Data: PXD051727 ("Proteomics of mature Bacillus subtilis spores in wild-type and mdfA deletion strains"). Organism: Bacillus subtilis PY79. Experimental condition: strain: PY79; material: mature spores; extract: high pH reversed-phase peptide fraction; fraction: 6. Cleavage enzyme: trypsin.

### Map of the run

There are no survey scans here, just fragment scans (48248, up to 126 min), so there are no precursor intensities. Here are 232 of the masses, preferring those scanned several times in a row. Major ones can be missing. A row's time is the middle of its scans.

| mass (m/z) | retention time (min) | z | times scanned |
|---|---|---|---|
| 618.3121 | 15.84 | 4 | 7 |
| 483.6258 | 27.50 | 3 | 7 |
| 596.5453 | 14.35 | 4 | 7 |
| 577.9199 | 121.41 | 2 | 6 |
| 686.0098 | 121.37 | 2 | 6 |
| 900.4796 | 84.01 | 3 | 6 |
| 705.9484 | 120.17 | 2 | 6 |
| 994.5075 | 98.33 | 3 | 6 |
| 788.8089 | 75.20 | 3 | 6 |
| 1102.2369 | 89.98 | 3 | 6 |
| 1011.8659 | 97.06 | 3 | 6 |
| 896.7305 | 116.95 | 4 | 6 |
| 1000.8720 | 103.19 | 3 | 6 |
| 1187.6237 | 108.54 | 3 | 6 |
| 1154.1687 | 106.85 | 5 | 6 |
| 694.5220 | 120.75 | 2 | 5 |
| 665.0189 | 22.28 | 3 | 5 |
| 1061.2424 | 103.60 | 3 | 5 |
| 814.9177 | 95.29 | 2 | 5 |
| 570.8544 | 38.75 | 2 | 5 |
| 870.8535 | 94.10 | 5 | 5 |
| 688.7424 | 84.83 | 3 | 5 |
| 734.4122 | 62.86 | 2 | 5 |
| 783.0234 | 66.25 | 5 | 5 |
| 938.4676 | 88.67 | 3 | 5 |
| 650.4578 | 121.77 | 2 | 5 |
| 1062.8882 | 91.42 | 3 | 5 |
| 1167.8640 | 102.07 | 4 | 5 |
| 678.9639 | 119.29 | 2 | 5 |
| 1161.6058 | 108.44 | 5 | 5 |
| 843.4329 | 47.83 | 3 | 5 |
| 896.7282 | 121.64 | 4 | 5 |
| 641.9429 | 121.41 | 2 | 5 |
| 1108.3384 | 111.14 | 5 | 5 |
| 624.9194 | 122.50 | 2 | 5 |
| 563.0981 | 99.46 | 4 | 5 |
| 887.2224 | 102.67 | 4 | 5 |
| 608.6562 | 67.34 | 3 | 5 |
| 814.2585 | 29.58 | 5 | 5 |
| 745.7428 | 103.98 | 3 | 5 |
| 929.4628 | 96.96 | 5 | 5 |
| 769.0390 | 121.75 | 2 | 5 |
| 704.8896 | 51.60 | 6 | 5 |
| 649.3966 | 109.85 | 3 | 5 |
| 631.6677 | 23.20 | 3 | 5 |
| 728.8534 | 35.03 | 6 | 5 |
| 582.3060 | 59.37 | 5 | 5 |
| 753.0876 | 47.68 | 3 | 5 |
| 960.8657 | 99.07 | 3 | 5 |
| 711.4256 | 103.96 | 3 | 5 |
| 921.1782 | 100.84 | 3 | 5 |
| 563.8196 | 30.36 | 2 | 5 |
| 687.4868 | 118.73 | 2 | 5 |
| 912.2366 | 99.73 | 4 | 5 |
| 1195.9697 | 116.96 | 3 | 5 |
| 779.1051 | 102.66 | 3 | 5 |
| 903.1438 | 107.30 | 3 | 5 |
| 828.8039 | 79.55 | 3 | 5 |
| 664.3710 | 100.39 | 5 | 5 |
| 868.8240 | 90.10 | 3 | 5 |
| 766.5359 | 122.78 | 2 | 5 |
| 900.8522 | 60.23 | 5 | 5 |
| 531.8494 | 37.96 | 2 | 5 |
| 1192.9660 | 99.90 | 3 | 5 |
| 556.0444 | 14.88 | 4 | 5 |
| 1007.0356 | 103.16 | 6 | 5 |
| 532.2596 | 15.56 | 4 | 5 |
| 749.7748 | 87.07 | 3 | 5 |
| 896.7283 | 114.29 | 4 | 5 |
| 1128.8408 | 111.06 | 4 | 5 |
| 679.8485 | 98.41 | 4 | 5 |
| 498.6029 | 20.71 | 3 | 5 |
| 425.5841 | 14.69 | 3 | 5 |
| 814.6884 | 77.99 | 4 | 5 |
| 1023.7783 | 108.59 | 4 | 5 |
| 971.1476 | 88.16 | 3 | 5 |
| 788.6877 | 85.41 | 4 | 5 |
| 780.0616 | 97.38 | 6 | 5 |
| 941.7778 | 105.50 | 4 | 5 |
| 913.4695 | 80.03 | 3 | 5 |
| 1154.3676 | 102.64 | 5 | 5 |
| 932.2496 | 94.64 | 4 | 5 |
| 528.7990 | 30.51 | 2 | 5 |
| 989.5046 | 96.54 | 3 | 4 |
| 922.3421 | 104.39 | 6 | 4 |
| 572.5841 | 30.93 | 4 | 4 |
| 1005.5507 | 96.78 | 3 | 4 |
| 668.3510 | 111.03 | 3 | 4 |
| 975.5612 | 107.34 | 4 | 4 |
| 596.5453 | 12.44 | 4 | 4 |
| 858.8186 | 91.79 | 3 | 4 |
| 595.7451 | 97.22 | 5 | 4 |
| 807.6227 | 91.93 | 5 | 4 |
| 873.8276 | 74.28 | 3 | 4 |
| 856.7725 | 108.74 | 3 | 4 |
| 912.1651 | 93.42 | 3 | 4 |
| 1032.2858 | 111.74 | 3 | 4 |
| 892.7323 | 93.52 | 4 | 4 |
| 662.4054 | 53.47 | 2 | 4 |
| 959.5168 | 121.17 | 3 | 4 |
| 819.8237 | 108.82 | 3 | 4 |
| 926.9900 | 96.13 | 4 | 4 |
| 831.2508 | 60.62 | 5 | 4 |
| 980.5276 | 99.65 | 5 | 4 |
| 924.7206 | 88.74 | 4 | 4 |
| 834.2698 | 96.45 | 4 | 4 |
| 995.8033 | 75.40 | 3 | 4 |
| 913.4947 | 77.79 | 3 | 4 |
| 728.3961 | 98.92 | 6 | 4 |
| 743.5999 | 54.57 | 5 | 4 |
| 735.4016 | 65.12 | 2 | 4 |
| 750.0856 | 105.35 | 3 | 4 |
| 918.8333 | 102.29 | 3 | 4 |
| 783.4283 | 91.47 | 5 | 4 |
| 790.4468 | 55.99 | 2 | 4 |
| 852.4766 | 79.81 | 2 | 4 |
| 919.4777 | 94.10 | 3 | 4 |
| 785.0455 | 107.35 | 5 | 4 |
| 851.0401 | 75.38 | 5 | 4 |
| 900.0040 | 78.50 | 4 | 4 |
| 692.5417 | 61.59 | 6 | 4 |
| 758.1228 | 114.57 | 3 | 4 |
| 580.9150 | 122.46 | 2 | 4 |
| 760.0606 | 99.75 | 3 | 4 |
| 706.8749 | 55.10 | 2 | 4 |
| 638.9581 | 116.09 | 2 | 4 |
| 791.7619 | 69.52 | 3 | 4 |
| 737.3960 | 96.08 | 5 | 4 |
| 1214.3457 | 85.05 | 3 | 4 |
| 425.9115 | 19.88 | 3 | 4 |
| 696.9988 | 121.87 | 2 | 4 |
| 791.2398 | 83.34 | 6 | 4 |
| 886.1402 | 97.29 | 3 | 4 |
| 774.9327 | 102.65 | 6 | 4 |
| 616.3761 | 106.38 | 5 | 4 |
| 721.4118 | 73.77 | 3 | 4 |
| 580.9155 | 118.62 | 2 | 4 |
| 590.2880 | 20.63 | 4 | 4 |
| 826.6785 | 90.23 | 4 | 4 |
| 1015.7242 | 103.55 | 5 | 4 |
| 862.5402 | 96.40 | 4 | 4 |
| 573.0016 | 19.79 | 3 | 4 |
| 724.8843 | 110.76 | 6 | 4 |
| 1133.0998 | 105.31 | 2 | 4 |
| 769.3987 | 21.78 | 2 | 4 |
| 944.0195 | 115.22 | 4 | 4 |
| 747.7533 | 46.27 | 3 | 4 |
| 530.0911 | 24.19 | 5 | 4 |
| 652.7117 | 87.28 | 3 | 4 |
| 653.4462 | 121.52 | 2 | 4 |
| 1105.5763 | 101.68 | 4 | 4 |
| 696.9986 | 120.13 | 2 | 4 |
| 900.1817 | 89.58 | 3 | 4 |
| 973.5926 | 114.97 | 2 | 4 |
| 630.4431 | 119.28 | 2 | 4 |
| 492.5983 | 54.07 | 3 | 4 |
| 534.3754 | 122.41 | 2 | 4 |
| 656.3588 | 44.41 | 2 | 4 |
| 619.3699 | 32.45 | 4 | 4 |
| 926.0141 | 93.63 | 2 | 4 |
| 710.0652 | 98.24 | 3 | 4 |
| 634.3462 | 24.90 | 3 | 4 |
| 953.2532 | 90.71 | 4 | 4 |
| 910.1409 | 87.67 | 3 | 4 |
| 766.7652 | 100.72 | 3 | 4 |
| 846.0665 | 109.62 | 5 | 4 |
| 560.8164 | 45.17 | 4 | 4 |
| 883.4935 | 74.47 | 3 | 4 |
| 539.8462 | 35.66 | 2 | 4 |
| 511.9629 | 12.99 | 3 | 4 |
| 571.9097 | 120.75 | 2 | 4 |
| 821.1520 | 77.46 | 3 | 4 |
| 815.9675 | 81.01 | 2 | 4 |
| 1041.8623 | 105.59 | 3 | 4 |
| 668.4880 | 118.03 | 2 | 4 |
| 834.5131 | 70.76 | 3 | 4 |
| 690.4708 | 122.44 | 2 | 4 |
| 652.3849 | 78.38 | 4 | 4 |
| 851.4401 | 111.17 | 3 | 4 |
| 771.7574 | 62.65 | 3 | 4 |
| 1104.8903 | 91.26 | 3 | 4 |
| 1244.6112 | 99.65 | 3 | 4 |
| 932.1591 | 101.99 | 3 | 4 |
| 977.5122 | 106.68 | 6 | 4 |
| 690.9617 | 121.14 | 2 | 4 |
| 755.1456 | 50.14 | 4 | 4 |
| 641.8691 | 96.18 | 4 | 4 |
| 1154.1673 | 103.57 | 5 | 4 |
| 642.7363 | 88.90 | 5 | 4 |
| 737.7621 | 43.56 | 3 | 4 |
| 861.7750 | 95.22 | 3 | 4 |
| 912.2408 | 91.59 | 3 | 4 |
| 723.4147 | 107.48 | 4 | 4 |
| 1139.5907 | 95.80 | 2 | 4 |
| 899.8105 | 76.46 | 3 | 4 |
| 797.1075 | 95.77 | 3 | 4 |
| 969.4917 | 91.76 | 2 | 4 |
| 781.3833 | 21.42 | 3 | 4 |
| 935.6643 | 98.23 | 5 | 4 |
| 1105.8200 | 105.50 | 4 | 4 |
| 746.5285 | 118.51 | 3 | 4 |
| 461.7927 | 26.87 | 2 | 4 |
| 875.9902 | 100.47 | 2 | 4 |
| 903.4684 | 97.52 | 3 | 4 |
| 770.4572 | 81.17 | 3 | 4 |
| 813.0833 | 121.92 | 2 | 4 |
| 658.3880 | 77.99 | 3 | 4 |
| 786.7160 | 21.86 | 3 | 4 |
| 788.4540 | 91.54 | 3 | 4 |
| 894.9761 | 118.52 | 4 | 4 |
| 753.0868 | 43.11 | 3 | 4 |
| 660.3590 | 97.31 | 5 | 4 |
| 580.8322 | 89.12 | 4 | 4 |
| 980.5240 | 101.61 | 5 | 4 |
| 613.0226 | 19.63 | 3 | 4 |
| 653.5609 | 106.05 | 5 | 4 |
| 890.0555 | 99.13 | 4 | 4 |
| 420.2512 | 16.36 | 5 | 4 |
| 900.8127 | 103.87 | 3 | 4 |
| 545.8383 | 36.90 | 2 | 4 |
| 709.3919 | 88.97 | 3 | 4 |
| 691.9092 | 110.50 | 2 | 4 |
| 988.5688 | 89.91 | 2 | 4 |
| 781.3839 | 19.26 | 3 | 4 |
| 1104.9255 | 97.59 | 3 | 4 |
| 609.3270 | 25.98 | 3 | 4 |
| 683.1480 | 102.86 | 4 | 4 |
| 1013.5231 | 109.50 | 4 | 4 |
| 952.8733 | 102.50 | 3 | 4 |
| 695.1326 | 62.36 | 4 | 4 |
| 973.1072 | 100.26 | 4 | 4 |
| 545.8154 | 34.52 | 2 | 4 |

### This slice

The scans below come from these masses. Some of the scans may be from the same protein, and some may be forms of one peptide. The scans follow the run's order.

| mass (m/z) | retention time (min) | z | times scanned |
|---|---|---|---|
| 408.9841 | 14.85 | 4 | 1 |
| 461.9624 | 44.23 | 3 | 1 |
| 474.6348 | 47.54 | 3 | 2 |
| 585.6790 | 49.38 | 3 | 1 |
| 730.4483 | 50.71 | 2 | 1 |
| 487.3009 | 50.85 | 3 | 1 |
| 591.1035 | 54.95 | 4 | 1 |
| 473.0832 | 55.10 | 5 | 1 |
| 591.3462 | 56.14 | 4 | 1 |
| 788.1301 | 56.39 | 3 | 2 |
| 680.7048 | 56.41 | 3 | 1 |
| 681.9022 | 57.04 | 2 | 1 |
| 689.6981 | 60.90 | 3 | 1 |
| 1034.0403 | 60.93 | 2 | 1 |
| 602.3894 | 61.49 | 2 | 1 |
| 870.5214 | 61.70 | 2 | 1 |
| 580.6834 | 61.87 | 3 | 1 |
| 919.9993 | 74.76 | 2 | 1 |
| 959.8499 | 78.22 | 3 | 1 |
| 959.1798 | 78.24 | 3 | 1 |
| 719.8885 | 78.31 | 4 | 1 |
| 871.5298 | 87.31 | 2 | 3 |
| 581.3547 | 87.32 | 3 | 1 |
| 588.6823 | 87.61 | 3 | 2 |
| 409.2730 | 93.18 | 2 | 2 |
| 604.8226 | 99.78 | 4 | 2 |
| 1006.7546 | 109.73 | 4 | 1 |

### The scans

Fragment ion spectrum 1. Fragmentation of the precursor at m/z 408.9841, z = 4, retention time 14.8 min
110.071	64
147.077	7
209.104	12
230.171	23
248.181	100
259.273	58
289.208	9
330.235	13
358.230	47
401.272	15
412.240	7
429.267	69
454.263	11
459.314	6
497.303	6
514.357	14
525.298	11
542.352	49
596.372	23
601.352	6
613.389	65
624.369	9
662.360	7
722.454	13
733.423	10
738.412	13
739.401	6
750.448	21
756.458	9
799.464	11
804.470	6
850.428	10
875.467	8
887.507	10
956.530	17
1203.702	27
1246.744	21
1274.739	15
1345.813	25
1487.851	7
Candidates: unassigned

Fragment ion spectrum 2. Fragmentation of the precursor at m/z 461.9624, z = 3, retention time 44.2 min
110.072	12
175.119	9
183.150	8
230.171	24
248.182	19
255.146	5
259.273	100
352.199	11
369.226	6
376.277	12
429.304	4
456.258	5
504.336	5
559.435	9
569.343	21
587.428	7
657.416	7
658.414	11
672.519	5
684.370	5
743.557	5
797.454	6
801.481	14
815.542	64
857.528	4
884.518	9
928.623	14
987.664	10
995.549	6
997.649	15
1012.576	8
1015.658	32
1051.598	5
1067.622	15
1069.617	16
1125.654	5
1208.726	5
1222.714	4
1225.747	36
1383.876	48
Candidates: {"(+229.16)-K(+229.16)IDISPPR": "99%"}
What each peak is:
m/z 175.119: y1
m/z 230.171: cleaved tag
m/z 255.146: y2-NH3
m/z 352.199: y3-NH3
m/z 369.226: y3
m/z 456.258: y4
m/z 559.435: a1
m/z 569.343: y5
m/z 587.428: b1
m/z 672.519: a2
m/z 684.370: y6
m/z 797.454: y7
m/z 815.542: b3
m/z 928.623: b4
m/z 987.664: a5
m/z 997.649: b5-H2O
m/z 1015.658: b5
m/z 1383.876: precursor

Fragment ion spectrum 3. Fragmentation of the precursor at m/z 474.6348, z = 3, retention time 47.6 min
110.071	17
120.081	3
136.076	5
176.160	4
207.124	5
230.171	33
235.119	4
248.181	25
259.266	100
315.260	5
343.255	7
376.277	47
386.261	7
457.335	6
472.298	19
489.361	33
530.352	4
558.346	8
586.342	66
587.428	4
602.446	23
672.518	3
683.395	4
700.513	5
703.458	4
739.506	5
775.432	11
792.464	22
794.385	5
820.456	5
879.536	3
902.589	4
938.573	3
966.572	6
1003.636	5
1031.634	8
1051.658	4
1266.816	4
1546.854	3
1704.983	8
Candidates: {"(+229.16)-IENPHLIK(+229.16)": "99%"}
What each peak is:
m/z 110.071: H immonium
m/z 207.124: internal PH-CO
m/z 230.171: cleaved tag
m/z 235.119: internal PH
m/z 315.260: a1
m/z 343.255: b1
m/z 376.277: y1
m/z 472.298: b2
m/z 489.361: y2
m/z 558.346: a3
m/z 586.342: b3
m/z 602.446: y3
m/z 683.395: b4
m/z 739.506: y4
m/z 792.464: a5
m/z 820.456: b5

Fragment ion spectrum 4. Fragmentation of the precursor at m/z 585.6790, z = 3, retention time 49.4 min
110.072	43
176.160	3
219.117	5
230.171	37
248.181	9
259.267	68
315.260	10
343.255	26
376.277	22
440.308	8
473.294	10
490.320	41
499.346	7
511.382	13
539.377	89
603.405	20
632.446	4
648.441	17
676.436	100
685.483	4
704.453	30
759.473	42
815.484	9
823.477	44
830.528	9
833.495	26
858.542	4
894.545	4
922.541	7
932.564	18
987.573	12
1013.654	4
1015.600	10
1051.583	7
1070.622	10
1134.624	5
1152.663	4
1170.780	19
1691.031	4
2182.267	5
Candidates: {"(+229.16)-IPVHM(+15.99)VETINK(+229.16)": "99%"}
What each peak is:
m/z 110.072: H immonium
m/z 230.171: cleaved tag
m/z 315.260: a1
m/z 343.255: b1
m/z 376.277: y1
m/z 440.308: b2
m/z 473.294: y2-NH3
m/z 490.320: y2
m/z 511.382: a3
m/z 539.377: b3
m/z 603.405: y3
m/z 648.441: a4
m/z 676.436: b4
m/z 704.453: y4
m/z 759.473: b5-CH4SO
m/z 815.484: y5-H2O
m/z 823.477: b5
m/z 833.495: y5
m/z 858.542: b6-CH4SO
m/z 894.545: a6
m/z 922.541: b6
m/z 932.564: y6
m/z 1015.600: y7-CH4SO
m/z 1051.583: b7
m/z 1134.624: b8-H2O
m/z 1152.663: y8-CH4SO

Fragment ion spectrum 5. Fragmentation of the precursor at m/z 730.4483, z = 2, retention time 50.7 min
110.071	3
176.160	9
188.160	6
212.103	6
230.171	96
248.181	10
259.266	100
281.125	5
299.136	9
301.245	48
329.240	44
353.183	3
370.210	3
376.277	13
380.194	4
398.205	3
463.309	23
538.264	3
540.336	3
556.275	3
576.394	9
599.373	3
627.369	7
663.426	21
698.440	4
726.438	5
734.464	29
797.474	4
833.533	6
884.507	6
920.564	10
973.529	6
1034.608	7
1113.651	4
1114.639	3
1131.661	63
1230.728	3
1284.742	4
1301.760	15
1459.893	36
Candidates: {"(+229.16)-VPNSVASISK(+229.16)": "99%"}
What each peak is:
m/z 212.103: internal PN
m/z 230.171: cleaved tag
m/z 281.125: internal PNS-H2O
m/z 299.136: internal PNS
m/z 301.245: a1
m/z 329.240: b1
m/z 376.277: y1
m/z 398.205: internal PNSV
m/z 463.309: y2
m/z 540.336: b3
m/z 556.275: internal PNSVAS
m/z 576.394: y3
m/z 599.373: a4
m/z 627.369: b4
m/z 663.426: y4
m/z 698.440: a5
m/z 726.438: b5
m/z 734.464: y5
m/z 797.474: b6
m/z 833.533: y6
m/z 884.507: b7
m/z 920.564: y7
m/z 1034.608: y8
m/z 1113.651: y9-H2O
m/z 1114.639: y9-NH3
m/z 1131.661: y9
m/z 1459.893: precursor

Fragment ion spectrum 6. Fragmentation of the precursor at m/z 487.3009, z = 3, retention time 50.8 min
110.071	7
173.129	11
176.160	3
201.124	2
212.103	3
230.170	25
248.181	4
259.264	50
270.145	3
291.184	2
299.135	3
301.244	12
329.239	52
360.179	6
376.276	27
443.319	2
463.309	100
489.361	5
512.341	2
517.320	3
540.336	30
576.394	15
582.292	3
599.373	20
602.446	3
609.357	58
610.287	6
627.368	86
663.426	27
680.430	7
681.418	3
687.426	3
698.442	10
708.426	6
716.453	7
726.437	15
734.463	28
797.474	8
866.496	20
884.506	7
The same neutral mass as scan 5, in a different charge state and at about the same time. Shared peaks include scan 5's b5, b6, b7, y1, y2, y3, y4 and y5.
Candidates: {"(+229.16)-VPNSVASISK(+229.16)": "99%"}
What each peak is:
m/z 173.129: internal SI-CO
m/z 201.124: internal SI
m/z 212.103: internal PN
m/z 230.170: cleaved tag
m/z 299.135: internal PNS
m/z 301.244: a1
m/z 329.239: b1
m/z 376.276: y1
m/z 463.309: y2
m/z 512.341: a3
m/z 540.336: b3
m/z 576.394: y3
m/z 599.373: a4
m/z 609.357: b4-H2O
m/z 627.368: b4
m/z 663.426: y4
m/z 698.442: a5
m/z 708.426: b5-H2O
m/z 716.453: y5-H2O
m/z 726.437: b5
m/z 734.463: y5
m/z 797.474: b6
m/z 866.496: b7-H2O
m/z 884.506: b7

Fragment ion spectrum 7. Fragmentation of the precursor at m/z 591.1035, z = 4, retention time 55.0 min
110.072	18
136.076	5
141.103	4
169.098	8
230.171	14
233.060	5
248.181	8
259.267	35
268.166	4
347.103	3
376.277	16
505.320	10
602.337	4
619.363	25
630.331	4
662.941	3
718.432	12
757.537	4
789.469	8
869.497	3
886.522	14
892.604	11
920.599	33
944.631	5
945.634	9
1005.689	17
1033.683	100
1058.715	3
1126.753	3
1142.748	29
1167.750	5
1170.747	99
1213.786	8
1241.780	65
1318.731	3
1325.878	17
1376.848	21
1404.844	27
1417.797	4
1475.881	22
Candidates: {"(+229.16)-K(+229.16)IGYLHAYAPAVNEK(+229.16)": "99%"}
What each peak is:
m/z 110.072: H immonium
m/z 136.076: Y immonium
m/z 141.103: internal AP-CO
m/z 169.098: internal AP
m/z 230.171: cleaved tag
m/z 268.166: internal PAV
m/z 376.277: y1
m/z 505.320: y2
m/z 602.337: y3-NH3
m/z 619.363: y3
m/z 718.432: y4
m/z 757.537: b3
m/z 789.469: y5
m/z 869.497: y6-NH3
m/z 886.522: y6
m/z 892.604: a4
m/z 920.599: b4
m/z 1005.689: a5
m/z 1033.683: b5
m/z 1142.748: a6
m/z 1170.747: b6
m/z 1213.786: a7
m/z 1241.780: b7
m/z 1376.848: a8
m/z 1404.844: b8
m/z 1475.881: b9

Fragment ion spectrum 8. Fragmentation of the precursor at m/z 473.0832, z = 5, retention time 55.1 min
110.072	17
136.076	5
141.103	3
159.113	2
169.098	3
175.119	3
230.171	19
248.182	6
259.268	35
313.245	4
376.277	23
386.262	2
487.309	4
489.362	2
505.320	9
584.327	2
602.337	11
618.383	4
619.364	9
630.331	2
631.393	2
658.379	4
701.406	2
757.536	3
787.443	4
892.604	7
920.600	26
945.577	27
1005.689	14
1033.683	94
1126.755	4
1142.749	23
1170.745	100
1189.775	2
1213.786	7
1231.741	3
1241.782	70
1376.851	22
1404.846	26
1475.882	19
The same neutral mass as scan 7, in a different charge state and at about the same time. The peaks in common include that scan's b5, b6, b7, b8, b9, y1, y2 and y3.
Candidates: {"(+229.16)-K(+229.16)IGYLHAYAPAVNEK(+229.16)": "99%"}
What each peak is:
m/z 110.072: H immonium
m/z 136.076: Y immonium
m/z 141.103: internal AP-CO
m/z 169.098: internal AP
m/z 230.171: cleaved tag
m/z 376.277: y1
m/z 487.309: y2-H2O
m/z 505.320: y2
m/z 602.337: y3-NH3
m/z 619.364: y3
m/z 701.406: y4-NH3
m/z 757.536: b3
m/z 892.604: a4
m/z 920.600: b4
m/z 1005.689: a5
m/z 1033.683: b5
m/z 1142.749: a6
m/z 1170.745: b6
m/z 1213.786: a7
m/z 1241.782: b7
m/z 1376.851: a8
m/z 1404.846: b8
m/z 1475.882: b9

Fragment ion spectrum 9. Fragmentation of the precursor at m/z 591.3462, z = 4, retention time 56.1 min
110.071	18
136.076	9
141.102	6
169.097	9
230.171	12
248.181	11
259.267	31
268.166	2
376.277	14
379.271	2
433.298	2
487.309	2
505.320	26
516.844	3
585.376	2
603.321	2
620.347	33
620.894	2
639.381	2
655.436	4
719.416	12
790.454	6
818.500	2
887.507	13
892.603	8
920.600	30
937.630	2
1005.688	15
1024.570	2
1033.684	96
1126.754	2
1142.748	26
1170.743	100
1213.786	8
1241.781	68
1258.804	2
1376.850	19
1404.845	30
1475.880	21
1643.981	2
Against scan 7, this peptide measures about 0.97 Da heavier. The peaks in common include scan 7's b4, b5, b6, b7, b8, b9, y1 and y2. Moved by the same mass: that scan's y3 to 620.347, y4 to 719.416, y5 to 790.454, y6 to 887.507.
Candidates: {"(+229.16)-K(+229.16)IGYLHAYAPAVN(+0.98)EK(+229.16)": "99%"}
What each peak is:
m/z 110.071: H immonium
m/z 136.076: Y immonium
m/z 141.102: internal AP-CO
m/z 169.097: internal AP
m/z 230.171: cleaved tag
m/z 268.166: internal PAV
m/z 376.277: y1
m/z 379.271: b3++
m/z 487.309: y2-H2O
m/z 505.320: y2
m/z 603.321: y3-NH3
m/z 620.347: y3
m/z 719.416: y4
m/z 790.454: y5
m/z 887.507: y6
m/z 892.603: a4
m/z 920.600: b4
m/z 1005.688: a5
m/z 1033.684: b5
m/z 1142.748: a6
m/z 1170.743: b6
m/z 1213.786: a7
m/z 1241.781: b7
m/z 1376.850: a8
m/z 1404.845: b8
m/z 1475.880: b9
m/z 1643.981: b11

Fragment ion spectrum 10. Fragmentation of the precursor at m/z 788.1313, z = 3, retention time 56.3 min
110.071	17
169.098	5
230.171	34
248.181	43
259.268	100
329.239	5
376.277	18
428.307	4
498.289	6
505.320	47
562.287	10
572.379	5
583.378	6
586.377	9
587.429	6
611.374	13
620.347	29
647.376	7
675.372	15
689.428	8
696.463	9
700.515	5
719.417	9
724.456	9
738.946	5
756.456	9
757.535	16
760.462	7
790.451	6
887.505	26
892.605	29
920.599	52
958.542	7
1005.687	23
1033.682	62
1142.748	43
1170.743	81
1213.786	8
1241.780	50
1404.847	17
The same neutral mass as scan 9, at another charge and at about the same time. Recurring here: that scan's b7, b8, y1, y2, y3, y4, y5 and y6.
Candidates: {"(+229.16)-K(+229.16)IGYLHAYAPAVN(+0.98)EK(+229.16)": "99%"}
What each peak is:
m/z 110.071: H immonium
m/z 169.098: internal AP
m/z 230.171: cleaved tag
m/z 376.277: y1
m/z 505.320: y2
m/z 587.429: b1
m/z 620.347: y3
m/z 700.515: b2
m/z 719.417: y4
m/z 757.535: b3
m/z 790.451: y5
m/z 887.505: y6
m/z 892.605: a4
m/z 920.599: b4
m/z 958.542: y7
m/z 1005.687: a5
m/z 1033.682: b5
m/z 1142.748: a6
m/z 1170.743: b6
m/z 1213.786: a7
m/z 1241.780: b7
m/z 1404.847: b8

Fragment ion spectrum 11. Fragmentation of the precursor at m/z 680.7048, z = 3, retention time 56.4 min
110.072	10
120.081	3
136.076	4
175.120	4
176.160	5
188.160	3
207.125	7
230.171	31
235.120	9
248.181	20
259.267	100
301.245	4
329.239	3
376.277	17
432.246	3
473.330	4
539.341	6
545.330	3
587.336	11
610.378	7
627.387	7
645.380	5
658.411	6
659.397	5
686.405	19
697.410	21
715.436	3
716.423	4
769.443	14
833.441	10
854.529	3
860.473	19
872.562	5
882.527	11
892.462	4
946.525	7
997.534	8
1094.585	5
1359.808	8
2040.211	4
Candidates: {"(+229.16)-VGSGGVM(+15.99)LPHYSAYK(+229.16)": "99%"}
What each peak is:
m/z 110.072: H immonium
m/z 136.076: Y immonium
m/z 230.171: cleaved tag
m/z 301.245: a1
m/z 329.239: b1
m/z 376.277: y1
m/z 539.341: y2
m/z 587.336: b5
m/z 610.378: y3
m/z 658.411: a6
m/z 686.405: b6
m/z 697.410: y4
m/z 769.443: b7-CH4SO
m/z 833.441: b7
m/z 860.473: y5
m/z 882.527: b8-CH4SO
m/z 946.525: b8
m/z 997.534: y6
m/z 1094.585: y7

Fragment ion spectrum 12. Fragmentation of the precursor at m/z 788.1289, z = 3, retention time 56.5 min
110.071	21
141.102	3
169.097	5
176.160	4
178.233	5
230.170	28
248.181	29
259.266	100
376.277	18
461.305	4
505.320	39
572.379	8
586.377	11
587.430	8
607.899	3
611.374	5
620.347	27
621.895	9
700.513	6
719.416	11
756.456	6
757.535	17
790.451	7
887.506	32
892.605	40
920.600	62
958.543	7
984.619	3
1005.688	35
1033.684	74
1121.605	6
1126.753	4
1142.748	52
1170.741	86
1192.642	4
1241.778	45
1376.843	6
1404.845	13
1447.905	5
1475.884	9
The same precursor as scan 10 and at about the same time. The peaks in common include that scan's b8, y1, y2, y3, y4, y5, y6 and y7.
Candidates: {"(+229.16)-K(+229.16)IGYLHAYAPAVN(+0.98)EK(+229.16)": "99%"}
What each peak is:
m/z 110.071: H immonium
m/z 141.102: internal AP-CO
m/z 169.097: internal AP
m/z 230.170: cleaved tag
m/z 376.277: y1
m/z 505.320: y2
m/z 587.430: b1
m/z 620.347: y3
m/z 700.513: b2
m/z 719.416: y4
m/z 757.535: b3
m/z 790.451: y5
m/z 887.506: y6
m/z 892.605: a4
m/z 920.600: b4
m/z 958.543: y7
m/z 1005.688: a5
m/z 1033.684: b5
m/z 1121.605: y8
m/z 1142.748: a6
m/z 1170.741: b6
m/z 1192.642: y9
m/z 1241.778: b7
m/z 1376.843: a8
m/z 1404.845: b8
m/z 1475.884: b9

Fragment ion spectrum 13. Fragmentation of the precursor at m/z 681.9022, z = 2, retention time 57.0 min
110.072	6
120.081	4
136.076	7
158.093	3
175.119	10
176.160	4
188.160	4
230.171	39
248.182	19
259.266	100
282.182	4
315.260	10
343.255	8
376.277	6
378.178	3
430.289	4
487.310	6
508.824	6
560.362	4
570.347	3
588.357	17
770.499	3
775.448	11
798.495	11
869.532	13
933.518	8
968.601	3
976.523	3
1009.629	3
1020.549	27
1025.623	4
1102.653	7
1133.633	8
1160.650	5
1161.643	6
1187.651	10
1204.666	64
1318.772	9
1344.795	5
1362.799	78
Candidates: {"(+229.16)-ISGTPLAVGYR": "99%"}
What each peak is:
m/z 136.076: Y immonium
m/z 158.093: y1-NH3
m/z 175.119: y1
m/z 230.171: cleaved tag
m/z 282.182: internal PLA
m/z 315.260: a1
m/z 343.255: b1
m/z 378.178: y3-NH3
m/z 430.289: b2
m/z 487.310: b3
m/z 560.362: a4
m/z 570.347: b4-H2O
m/z 588.357: b4
m/z 770.499: a6
m/z 775.448: y7
m/z 798.495: b6
m/z 869.532: b7
m/z 933.518: y9
m/z 968.601: b8
m/z 1020.549: y10
m/z 1025.623: b9
m/z 1362.799: precursor

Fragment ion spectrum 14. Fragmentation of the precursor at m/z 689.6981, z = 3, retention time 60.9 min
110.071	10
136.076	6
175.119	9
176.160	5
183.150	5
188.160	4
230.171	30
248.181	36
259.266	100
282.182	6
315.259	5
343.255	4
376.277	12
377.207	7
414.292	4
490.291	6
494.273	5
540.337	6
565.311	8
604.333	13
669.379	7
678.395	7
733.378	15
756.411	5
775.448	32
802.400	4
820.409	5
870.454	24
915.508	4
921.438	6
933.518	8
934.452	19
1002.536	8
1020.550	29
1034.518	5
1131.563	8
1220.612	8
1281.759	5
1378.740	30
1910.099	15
Compared with scan 13, the neutral mass is about 704.28 Da heavier. The peaks in common include scan 13's y1, y7, y9 and y10.
Candidates: {"(+229.16)-M(+15.99)LNESNISGTPLAVGYR": "99%"}
What each peak is:
m/z 136.076: Y immonium
m/z 175.119: y1
m/z 230.171: cleaved tag
m/z 282.182: internal PLA
m/z 377.207: b1
m/z 490.291: b2
m/z 494.273: y4
m/z 540.337: b3-CH4SO
m/z 565.311: y5
m/z 604.333: b3
m/z 669.379: b4-CH4SO
m/z 678.395: y6
m/z 733.378: b4
m/z 756.411: b5-CH4SO
m/z 775.448: y7
m/z 802.400: b5-H2O
m/z 820.409: b5
m/z 870.454: b6-CH4SO
m/z 915.508: y9-H2O
m/z 933.518: y9
m/z 934.452: b6
m/z 1002.536: y10-H2O
m/z 1020.550: y10

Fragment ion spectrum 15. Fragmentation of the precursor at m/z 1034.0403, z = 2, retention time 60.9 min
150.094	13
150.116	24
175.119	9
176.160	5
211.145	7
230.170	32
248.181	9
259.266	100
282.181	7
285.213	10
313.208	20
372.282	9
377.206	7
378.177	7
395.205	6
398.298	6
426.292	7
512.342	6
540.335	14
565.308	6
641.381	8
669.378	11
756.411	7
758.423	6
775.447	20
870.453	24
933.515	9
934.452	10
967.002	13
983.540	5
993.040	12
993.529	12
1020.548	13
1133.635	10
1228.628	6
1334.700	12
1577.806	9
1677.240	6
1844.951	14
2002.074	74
Same neutral mass as scan 14, in a different charge state and at about the same time. The peaks in common include that scan's b1, b6, y1, y5, y7, y9 and y10.
Candidates: {"(+229.16)-M(+15.99)LNESNISGTPLAVGYR": "99%"}
What each peak is:
m/z 175.119: y1
m/z 230.170: cleaved tag
m/z 282.181: internal PLA
m/z 377.206: b1
m/z 378.177: y3-NH3
m/z 395.205: y3
m/z 426.292: b2-CH4SO
m/z 540.335: b3-CH4SO
m/z 565.308: y5
m/z 669.378: b4-CH4SO
m/z 756.411: b5-CH4SO
m/z 758.423: y7-NH3
m/z 775.447: y7
m/z 870.453: b6-CH4SO
m/z 933.515: y9
m/z 934.452: b6
m/z 983.540: b7-CH4SO
m/z 1020.548: y10
m/z 1133.635: y11
m/z 1334.700: y13
m/z 1577.806: y15

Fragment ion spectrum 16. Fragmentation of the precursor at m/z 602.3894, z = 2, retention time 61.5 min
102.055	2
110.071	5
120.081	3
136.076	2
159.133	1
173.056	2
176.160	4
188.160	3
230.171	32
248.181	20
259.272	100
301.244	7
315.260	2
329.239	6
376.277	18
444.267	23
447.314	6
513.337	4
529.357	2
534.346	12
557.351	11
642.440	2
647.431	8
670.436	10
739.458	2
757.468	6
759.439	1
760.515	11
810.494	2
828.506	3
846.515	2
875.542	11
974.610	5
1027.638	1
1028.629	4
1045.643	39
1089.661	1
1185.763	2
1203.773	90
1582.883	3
Candidates: {"(+229.16)-VN(+0.98)LLSAK(+229.16)": "99%"}
What each peak is:
m/z 230.171: cleaved tag
m/z 301.244: a1
m/z 329.239: b1
m/z 376.277: y1
m/z 444.267: b2
m/z 447.314: y2
m/z 529.357: a3
m/z 534.346: y3
m/z 557.351: b3
m/z 642.440: a4
m/z 647.431: y4
m/z 670.436: b4
m/z 739.458: b5-H2O
m/z 757.468: b5
m/z 760.515: y5
m/z 810.494: b6-H2O
m/z 828.506: b6
m/z 875.542: y6
m/z 1203.773: precursor

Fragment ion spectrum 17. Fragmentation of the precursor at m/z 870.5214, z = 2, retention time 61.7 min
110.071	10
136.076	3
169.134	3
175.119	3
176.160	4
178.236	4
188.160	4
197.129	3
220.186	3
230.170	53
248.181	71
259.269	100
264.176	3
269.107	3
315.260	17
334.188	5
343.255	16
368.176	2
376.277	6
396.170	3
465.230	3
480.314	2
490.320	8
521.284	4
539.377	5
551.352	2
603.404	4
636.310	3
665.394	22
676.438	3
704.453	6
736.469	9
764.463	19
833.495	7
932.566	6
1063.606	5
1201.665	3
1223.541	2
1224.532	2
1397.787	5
Candidates: {"(+229.16)-IPVHMVETINK(+229.16) selected as M+1": "99%"}
What each peak is:
m/z 110.071: H immonium
m/z 230.170: cleaved tag
m/z 315.260: a1
m/z 334.188: internal PVH
m/z 343.255: b1
m/z 368.176: internal VHM
m/z 376.277: y1
m/z 465.230: internal PVHM
m/z 490.320: y2
m/z 539.377: b3
m/z 603.404: y3
m/z 676.438: b4
m/z 704.453: y4
m/z 833.495: y5
m/z 932.566: y6
m/z 1063.606: y7

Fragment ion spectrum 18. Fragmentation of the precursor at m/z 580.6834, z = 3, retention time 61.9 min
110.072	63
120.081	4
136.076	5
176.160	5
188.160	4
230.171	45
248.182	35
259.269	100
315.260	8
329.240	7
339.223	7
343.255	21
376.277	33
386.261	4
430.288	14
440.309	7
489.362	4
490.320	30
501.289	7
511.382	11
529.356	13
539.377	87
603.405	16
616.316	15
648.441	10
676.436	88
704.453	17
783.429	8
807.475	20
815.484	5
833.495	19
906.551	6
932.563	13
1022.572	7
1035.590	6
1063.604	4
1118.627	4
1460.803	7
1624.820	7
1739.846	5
Candidates: {"(+229.16)-IPVHMVETINK(+229.16) selected as M+1": "99%"}
What each peak is:
m/z 110.072: H immonium
m/z 230.171: cleaved tag
m/z 315.260: a1
m/z 343.255: b1
m/z 376.277: y1
m/z 440.309: b2
m/z 490.320: y2
m/z 511.382: a3
m/z 539.377: b3
m/z 603.405: y3
m/z 648.441: a4
m/z 676.436: b4
m/z 704.453: y4
m/z 807.475: b5
m/z 815.484: y5-H2O
m/z 833.495: y5
m/z 906.551: b6
m/z 932.563: y6
m/z 1035.590: b7
m/z 1063.604: y7
m/z 1118.627: b8-H2O

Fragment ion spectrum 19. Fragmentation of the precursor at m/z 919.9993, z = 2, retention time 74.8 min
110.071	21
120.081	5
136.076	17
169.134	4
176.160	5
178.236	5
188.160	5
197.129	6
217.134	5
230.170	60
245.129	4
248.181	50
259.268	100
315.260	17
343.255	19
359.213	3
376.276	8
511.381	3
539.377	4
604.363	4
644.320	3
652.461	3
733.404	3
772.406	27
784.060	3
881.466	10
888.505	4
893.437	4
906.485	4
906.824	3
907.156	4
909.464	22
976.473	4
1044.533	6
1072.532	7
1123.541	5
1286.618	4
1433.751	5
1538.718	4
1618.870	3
Candidates: {"(+229.16)-LPVIFM(+15.99)C(+57.02)ENNK(+229.16)": "90%"}
What each peak is:
m/z 120.081: F immonium
m/z 230.170: cleaved tag
m/z 315.260: a1
m/z 343.255: b1
m/z 376.276: y1
m/z 511.381: a3
m/z 539.377: b3
m/z 604.363: y3
m/z 652.461: b4
m/z 733.404: y4
m/z 893.437: y5
m/z 976.473: y6-CH4SO
m/z 1123.541: y7-CH4SO

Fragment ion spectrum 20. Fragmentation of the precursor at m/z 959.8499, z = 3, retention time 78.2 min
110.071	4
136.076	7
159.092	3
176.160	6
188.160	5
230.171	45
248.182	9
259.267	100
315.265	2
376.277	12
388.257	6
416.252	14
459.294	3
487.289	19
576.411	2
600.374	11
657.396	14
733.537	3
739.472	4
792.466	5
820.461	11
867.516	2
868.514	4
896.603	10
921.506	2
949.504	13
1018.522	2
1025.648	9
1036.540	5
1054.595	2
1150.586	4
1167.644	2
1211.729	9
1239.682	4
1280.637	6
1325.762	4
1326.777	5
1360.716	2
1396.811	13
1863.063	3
Candidates: {"(+229.16)-WALGYESNETVANWEYK(+229.16)K(+229.16) selected as M+2": "99%"}
What each peak is:
m/z 136.076: Y immonium
m/z 159.092: W immonium
m/z 230.171: cleaved tag
m/z 376.277: y1
m/z 388.257: a1
m/z 416.252: b1
m/z 459.294: a2
m/z 487.289: b2
m/z 600.374: b3
m/z 657.396: b4
m/z 733.537: y2
m/z 792.466: a5
m/z 820.461: b5
m/z 896.603: y3
m/z 921.506: a6
m/z 949.504: b6
m/z 1018.522: b7-H2O
m/z 1025.648: y4
m/z 1036.540: b7
m/z 1150.586: b8
m/z 1211.729: y5
m/z 1325.762: y6
m/z 1396.811: y7

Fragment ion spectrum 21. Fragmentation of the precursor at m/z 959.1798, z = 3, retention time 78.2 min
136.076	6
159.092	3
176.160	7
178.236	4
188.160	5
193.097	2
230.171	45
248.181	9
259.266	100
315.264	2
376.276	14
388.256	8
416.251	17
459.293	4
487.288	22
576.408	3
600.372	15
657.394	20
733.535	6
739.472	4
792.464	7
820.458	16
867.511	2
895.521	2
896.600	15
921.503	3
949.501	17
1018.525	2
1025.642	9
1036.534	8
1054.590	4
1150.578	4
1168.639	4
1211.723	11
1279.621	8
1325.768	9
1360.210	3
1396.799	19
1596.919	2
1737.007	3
Candidates: {"(+229.16)-WALGYESNETVANWEYK(+229.16)K(+229.16)": "99%"}
What each peak is:
m/z 136.076: Y immonium
m/z 159.092: W immonium
m/z 230.171: cleaved tag
m/z 376.276: y1
m/z 388.256: a1
m/z 416.251: b1
m/z 459.293: a2
m/z 487.288: b2
m/z 600.372: b3
m/z 657.394: b4
m/z 733.535: y2
m/z 792.464: a5
m/z 820.458: b5
m/z 896.600: y3
m/z 921.503: a6
m/z 949.501: b6
m/z 1018.525: b7-H2O
m/z 1025.642: y4
m/z 1036.534: b7
m/z 1150.578: b8
m/z 1211.723: y5
m/z 1279.621: b9
m/z 1325.768: y6
m/z 1396.799: y7
m/z 1596.919: y9

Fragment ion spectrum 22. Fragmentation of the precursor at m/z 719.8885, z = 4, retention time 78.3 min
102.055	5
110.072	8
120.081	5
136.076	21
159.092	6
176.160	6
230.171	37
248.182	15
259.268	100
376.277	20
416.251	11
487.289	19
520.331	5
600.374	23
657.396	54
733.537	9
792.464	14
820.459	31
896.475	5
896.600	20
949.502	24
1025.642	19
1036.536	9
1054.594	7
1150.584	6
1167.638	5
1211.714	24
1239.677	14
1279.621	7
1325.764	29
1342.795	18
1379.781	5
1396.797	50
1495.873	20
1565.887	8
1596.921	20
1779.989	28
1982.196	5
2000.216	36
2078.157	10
Candidates: {"(+229.16)-WALGYESNETVANWEYK(+229.16)K(+229.16) selected as M+1": "99%"}
What each peak is:
m/z 102.055: E immonium
m/z 136.076: Y immonium
m/z 159.092: W immonium
m/z 230.171: cleaved tag
m/z 376.277: y1
m/z 416.251: b1
m/z 487.289: b2
m/z 600.374: b3
m/z 657.396: b4
m/z 733.537: y2
m/z 792.464: a5
m/z 820.459: b5
m/z 896.600: y3
m/z 949.502: b6
m/z 1025.642: y4
m/z 1036.536: b7
m/z 1150.584: b8
m/z 1211.714: y5
m/z 1279.621: b9
m/z 1325.764: y6
m/z 1379.781: y7-NH3
m/z 1396.797: y7
m/z 1495.873: y8
m/z 1596.921: y9

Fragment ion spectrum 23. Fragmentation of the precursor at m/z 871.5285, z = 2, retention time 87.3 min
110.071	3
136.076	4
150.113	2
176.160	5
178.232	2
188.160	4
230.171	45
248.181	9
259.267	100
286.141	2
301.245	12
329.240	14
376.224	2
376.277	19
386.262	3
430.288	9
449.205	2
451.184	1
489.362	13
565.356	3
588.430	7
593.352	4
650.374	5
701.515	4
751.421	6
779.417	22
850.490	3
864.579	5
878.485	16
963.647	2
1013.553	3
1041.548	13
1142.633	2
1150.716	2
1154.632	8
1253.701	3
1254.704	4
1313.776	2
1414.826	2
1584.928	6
Candidates: {"(+229.16)-VTYGEVYLVLK(+229.16)": "99%"}
What each peak is:
m/z 136.076: Y immonium
m/z 230.171: cleaved tag
m/z 286.141: internal GEV
m/z 301.245: a1
m/z 329.240: b1
m/z 376.224: internal VYL
m/z 376.277: y1
m/z 430.288: b2
m/z 449.205: internal YGEV
m/z 451.184: internal TYGE
m/z 489.362: y2
m/z 565.356: a3
m/z 588.430: y3
m/z 593.352: b3
m/z 650.374: b4
m/z 701.515: y4
m/z 751.421: a5
m/z 779.417: b5
m/z 850.490: a6
m/z 864.579: y5
m/z 878.485: b6
m/z 963.647: y6
m/z 1013.553: a7
m/z 1041.548: b7
m/z 1154.632: b8
m/z 1253.701: b9
m/z 1254.704: b9 M+1

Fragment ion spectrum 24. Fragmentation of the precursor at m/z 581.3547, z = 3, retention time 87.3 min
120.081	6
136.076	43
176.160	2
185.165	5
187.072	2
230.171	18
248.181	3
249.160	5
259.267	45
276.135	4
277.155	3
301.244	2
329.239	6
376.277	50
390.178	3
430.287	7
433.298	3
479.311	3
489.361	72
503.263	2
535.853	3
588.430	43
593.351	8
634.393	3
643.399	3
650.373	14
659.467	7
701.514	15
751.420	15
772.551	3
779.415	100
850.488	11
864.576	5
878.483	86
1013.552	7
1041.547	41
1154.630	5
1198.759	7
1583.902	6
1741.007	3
Same neutral mass as scan 23, at another charge and at about the same time. Recurring here: that scan's b6, b7, b8, y1, y2, y3, y4 and y5.
Candidates: {"(+229.16)-VTYGEVYLVLK(+229.16)": "99%"}
What each peak is:
m/z 136.076: Y immonium
m/z 187.072: internal GE
m/z 230.171: cleaved tag
m/z 249.160: internal YL-CO
m/z 277.155: internal YL
m/z 301.244: a1
m/z 329.239: b1
m/z 376.277: y1
m/z 430.287: b2
m/z 489.361: y2
m/z 588.430: y3
m/z 593.351: b3
m/z 650.373: b4
m/z 701.514: y4
m/z 751.420: a5
m/z 779.415: b5
m/z 850.488: a6
m/z 864.576: y5
m/z 878.483: b6
m/z 1013.552: a7
m/z 1041.547: b7
m/z 1154.630: b8

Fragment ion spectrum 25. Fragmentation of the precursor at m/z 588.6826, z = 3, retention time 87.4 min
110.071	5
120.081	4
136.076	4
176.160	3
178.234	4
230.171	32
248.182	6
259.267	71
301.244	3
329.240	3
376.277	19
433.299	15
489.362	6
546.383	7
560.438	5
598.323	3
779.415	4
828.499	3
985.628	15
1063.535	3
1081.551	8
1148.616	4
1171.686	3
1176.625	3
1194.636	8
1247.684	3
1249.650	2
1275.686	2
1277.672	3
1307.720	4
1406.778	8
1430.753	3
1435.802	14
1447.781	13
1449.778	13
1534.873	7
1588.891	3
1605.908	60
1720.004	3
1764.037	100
Candidates: no reliable match

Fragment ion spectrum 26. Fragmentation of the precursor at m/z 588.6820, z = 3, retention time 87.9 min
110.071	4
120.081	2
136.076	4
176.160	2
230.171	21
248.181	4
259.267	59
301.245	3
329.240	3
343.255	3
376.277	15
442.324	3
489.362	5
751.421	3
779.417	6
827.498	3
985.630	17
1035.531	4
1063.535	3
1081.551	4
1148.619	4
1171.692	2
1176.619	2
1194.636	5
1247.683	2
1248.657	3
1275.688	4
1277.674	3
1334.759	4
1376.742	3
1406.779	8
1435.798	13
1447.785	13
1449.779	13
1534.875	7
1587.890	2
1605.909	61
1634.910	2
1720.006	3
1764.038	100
Candidates: no reliable match

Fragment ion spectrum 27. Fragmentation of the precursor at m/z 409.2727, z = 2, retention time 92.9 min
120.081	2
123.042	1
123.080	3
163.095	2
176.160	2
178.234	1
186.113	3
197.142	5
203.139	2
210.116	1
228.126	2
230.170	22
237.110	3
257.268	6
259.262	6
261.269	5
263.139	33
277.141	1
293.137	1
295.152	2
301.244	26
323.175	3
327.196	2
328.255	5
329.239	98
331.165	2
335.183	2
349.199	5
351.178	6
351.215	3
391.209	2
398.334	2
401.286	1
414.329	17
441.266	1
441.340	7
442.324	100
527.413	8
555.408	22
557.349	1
Candidates: no peptide assigned

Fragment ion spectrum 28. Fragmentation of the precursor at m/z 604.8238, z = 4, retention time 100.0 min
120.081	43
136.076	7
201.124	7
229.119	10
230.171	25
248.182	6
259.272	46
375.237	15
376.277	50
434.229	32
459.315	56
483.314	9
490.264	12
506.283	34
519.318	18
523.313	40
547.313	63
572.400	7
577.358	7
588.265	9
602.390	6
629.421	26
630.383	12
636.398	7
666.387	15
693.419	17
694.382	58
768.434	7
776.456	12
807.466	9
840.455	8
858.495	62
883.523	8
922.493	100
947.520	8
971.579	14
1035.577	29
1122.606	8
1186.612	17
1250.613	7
Candidates: {"(+229.16)-GM(+15.99)LFLDLIQEGNMGLM(+31.99)K(+229.16)": "60%", "(+229.16)-GM(+15.99)LFLDLIQEGNM(+31.99)GLMK(+229.16)": "25%"}
The doubt is over which residue is modified.
What each peak is (first sequence):
m/z 120.081: F immonium
m/z 201.124: internal LD-CO
m/z 229.119: internal LD
m/z 230.171: cleaved tag
m/z 376.277: y1
m/z 434.229: b2
m/z 483.314: b3-CH4SO
m/z 519.318: a3
m/z 547.313: b3
m/z 630.383: b4-CH4SO
m/z 666.387: a4
m/z 694.382: b4
m/z 807.466: b5
m/z 840.455: y5
m/z 858.495: b6-CH4SO
m/z 922.493: b6
m/z 971.579: b7-CH4SO
m/z 1035.577: b7
m/z 1250.613: y9-H2O

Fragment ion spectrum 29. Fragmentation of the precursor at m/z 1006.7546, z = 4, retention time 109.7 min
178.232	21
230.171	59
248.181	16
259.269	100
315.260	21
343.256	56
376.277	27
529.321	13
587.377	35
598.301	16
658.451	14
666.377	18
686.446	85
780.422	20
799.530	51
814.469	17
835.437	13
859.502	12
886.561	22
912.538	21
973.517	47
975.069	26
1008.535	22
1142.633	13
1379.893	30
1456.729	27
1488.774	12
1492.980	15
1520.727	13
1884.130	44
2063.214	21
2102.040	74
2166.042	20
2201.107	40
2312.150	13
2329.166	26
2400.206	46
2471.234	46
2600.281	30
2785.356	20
Candidates: {"(+229.16)-IPFVISC(+57.02)QGQEAAQVGAAFALDREM(+15.99)DYVLPYYR selected as M+1": "85%", "anything else": "15%"}
What each peak is:
m/z 230.171: cleaved tag
m/z 315.260: a1
m/z 343.256: b1
m/z 587.377: b3
m/z 598.301: y4
m/z 658.451: a4
m/z 686.446: b4
m/z 799.530: b5
m/z 886.561: b6
m/z 973.517: y7
m/z 1456.729: y11-CH4SO
m/z 1488.774: b11
m/z 1520.727: y11
m/z 2102.040: y18-CH4SO
m/z 2166.042: y18
m/z 2201.107: y19-CH4SO
m/z 2329.166: y20-CH4SO
m/z 2400.206: y21-CH4SO
m/z 2471.234: y22-CH4SO
m/z 2600.281: y23-CH4SO
m/z 2785.356: y25-CH4SO

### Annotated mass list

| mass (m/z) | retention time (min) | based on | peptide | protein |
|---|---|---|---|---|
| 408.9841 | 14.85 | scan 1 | not assigned | - |
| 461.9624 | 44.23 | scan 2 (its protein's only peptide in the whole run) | (+229.16)-K(+229.16)IDISPPR | fliY (rests on one peptide) |
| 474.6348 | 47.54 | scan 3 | (+229.16)-IENPHLIK(+229.16) | yfkD |
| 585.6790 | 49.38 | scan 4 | (+229.16)-IPVHM(+15.99)VETINK(+229.16) | sigA |
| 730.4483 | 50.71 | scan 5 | (+229.16)-VPNSVASISK(+229.16) | yfkD |
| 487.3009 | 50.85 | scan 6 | (+229.16)-VPNSVASISK(+229.16) | yfkD |
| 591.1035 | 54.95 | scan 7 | (+229.16)-K(+229.16)IGYLHAYAPAVNEK(+229.16) | yfkD |
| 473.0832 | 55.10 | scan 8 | (+229.16)-K(+229.16)IGYLHAYAPAVNEK(+229.16) | yfkD |
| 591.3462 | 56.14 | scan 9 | (+229.16)-K(+229.16)IGYLHAYAPAVN(+0.98)EK(+229.16) | yfkD |
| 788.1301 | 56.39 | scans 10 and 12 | (+229.16)-K(+229.16)IGYLHAYAPAVN(+0.98)EK(+229.16) | yfkD |
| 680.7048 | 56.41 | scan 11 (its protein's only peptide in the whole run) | (+229.16)-VGSGGVM(+15.99)LPHYSAYK(+229.16) | ywcH (rests on one peptide) |
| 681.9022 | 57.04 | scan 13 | (+229.16)-ISGTPLAVGYR | yfkD |
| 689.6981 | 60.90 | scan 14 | (+229.16)-M(+15.99)LNESNISGTPLAVGYR | yfkD |
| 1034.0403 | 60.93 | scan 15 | (+229.16)-M(+15.99)LNESNISGTPLAVGYR | yfkD |
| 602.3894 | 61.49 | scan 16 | (+229.16)-VN(+0.98)LLSAK(+229.16) | sigA |
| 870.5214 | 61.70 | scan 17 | (+229.16)-IPVHMVETINK(+229.16) selected as M+1 | sigA |
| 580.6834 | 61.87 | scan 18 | (+229.16)-IPVHMVETINK(+229.16) selected as M+1 | sigA |
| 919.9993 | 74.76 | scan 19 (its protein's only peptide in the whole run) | (+229.16)-LPVIFM(+15.99)C(+57.02)ENNK(+229.16) | bfmBAA (rests on one peptide) |
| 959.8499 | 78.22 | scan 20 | (+229.16)-WALGYESNETVANWEYK(+229.16)K(+229.16) selected as M+2 | yfkD |
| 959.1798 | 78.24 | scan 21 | (+229.16)-WALGYESNETVANWEYK(+229.16)K(+229.16) | yfkD |
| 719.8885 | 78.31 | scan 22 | (+229.16)-WALGYESNETVANWEYK(+229.16)K(+229.16) selected as M+1 | yfkD |
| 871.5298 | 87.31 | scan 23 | (+229.16)-VTYGEVYLVLK(+229.16) | yfkD |
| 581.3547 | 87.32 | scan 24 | (+229.16)-VTYGEVYLVLK(+229.16) | yfkD |
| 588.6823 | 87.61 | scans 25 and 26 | not assigned | - |
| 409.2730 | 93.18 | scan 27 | not assigned | - |
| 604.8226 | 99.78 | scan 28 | (+229.16)-GM(+15.99)LFLDLIQEGNMGLM(+31.99)K(+229.16) (site uncertain) | sigA |
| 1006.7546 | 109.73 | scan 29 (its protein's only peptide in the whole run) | (+229.16)-IPFVISC(+57.02)QGQEAAQVGAAFALDREM(+15.99)DYVLPYYR selected as M+1 | bfmBAA (rests on one peptide) |

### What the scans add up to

- Scans 3, 5, 6, 7, 8, 9, 10, 12, 13, 14, 15, 20, 21, 22, 23 and 24: 7 peptides of Uncharacterized protein YfkD (yfkD, O34579). These scans cover residues 32-41, 72-96, 104-121, 200-214 and 217-227 of its 264 residues.
- Scans 4, 16, 17, 18 and 28: 3 peptides of RNA polymerase sigma factor SigA (sigA, P06224). These scans cover residues 112-118, 157-173 and 211-221 of its 371 residues.
- Scans 19 and 29: 2 peptides of 2-oxoisovalerate dehydrogenase subunit alpha (bfmBAA, P37940). These scans cover residues 42-74 and 174-184 of its 330 residues.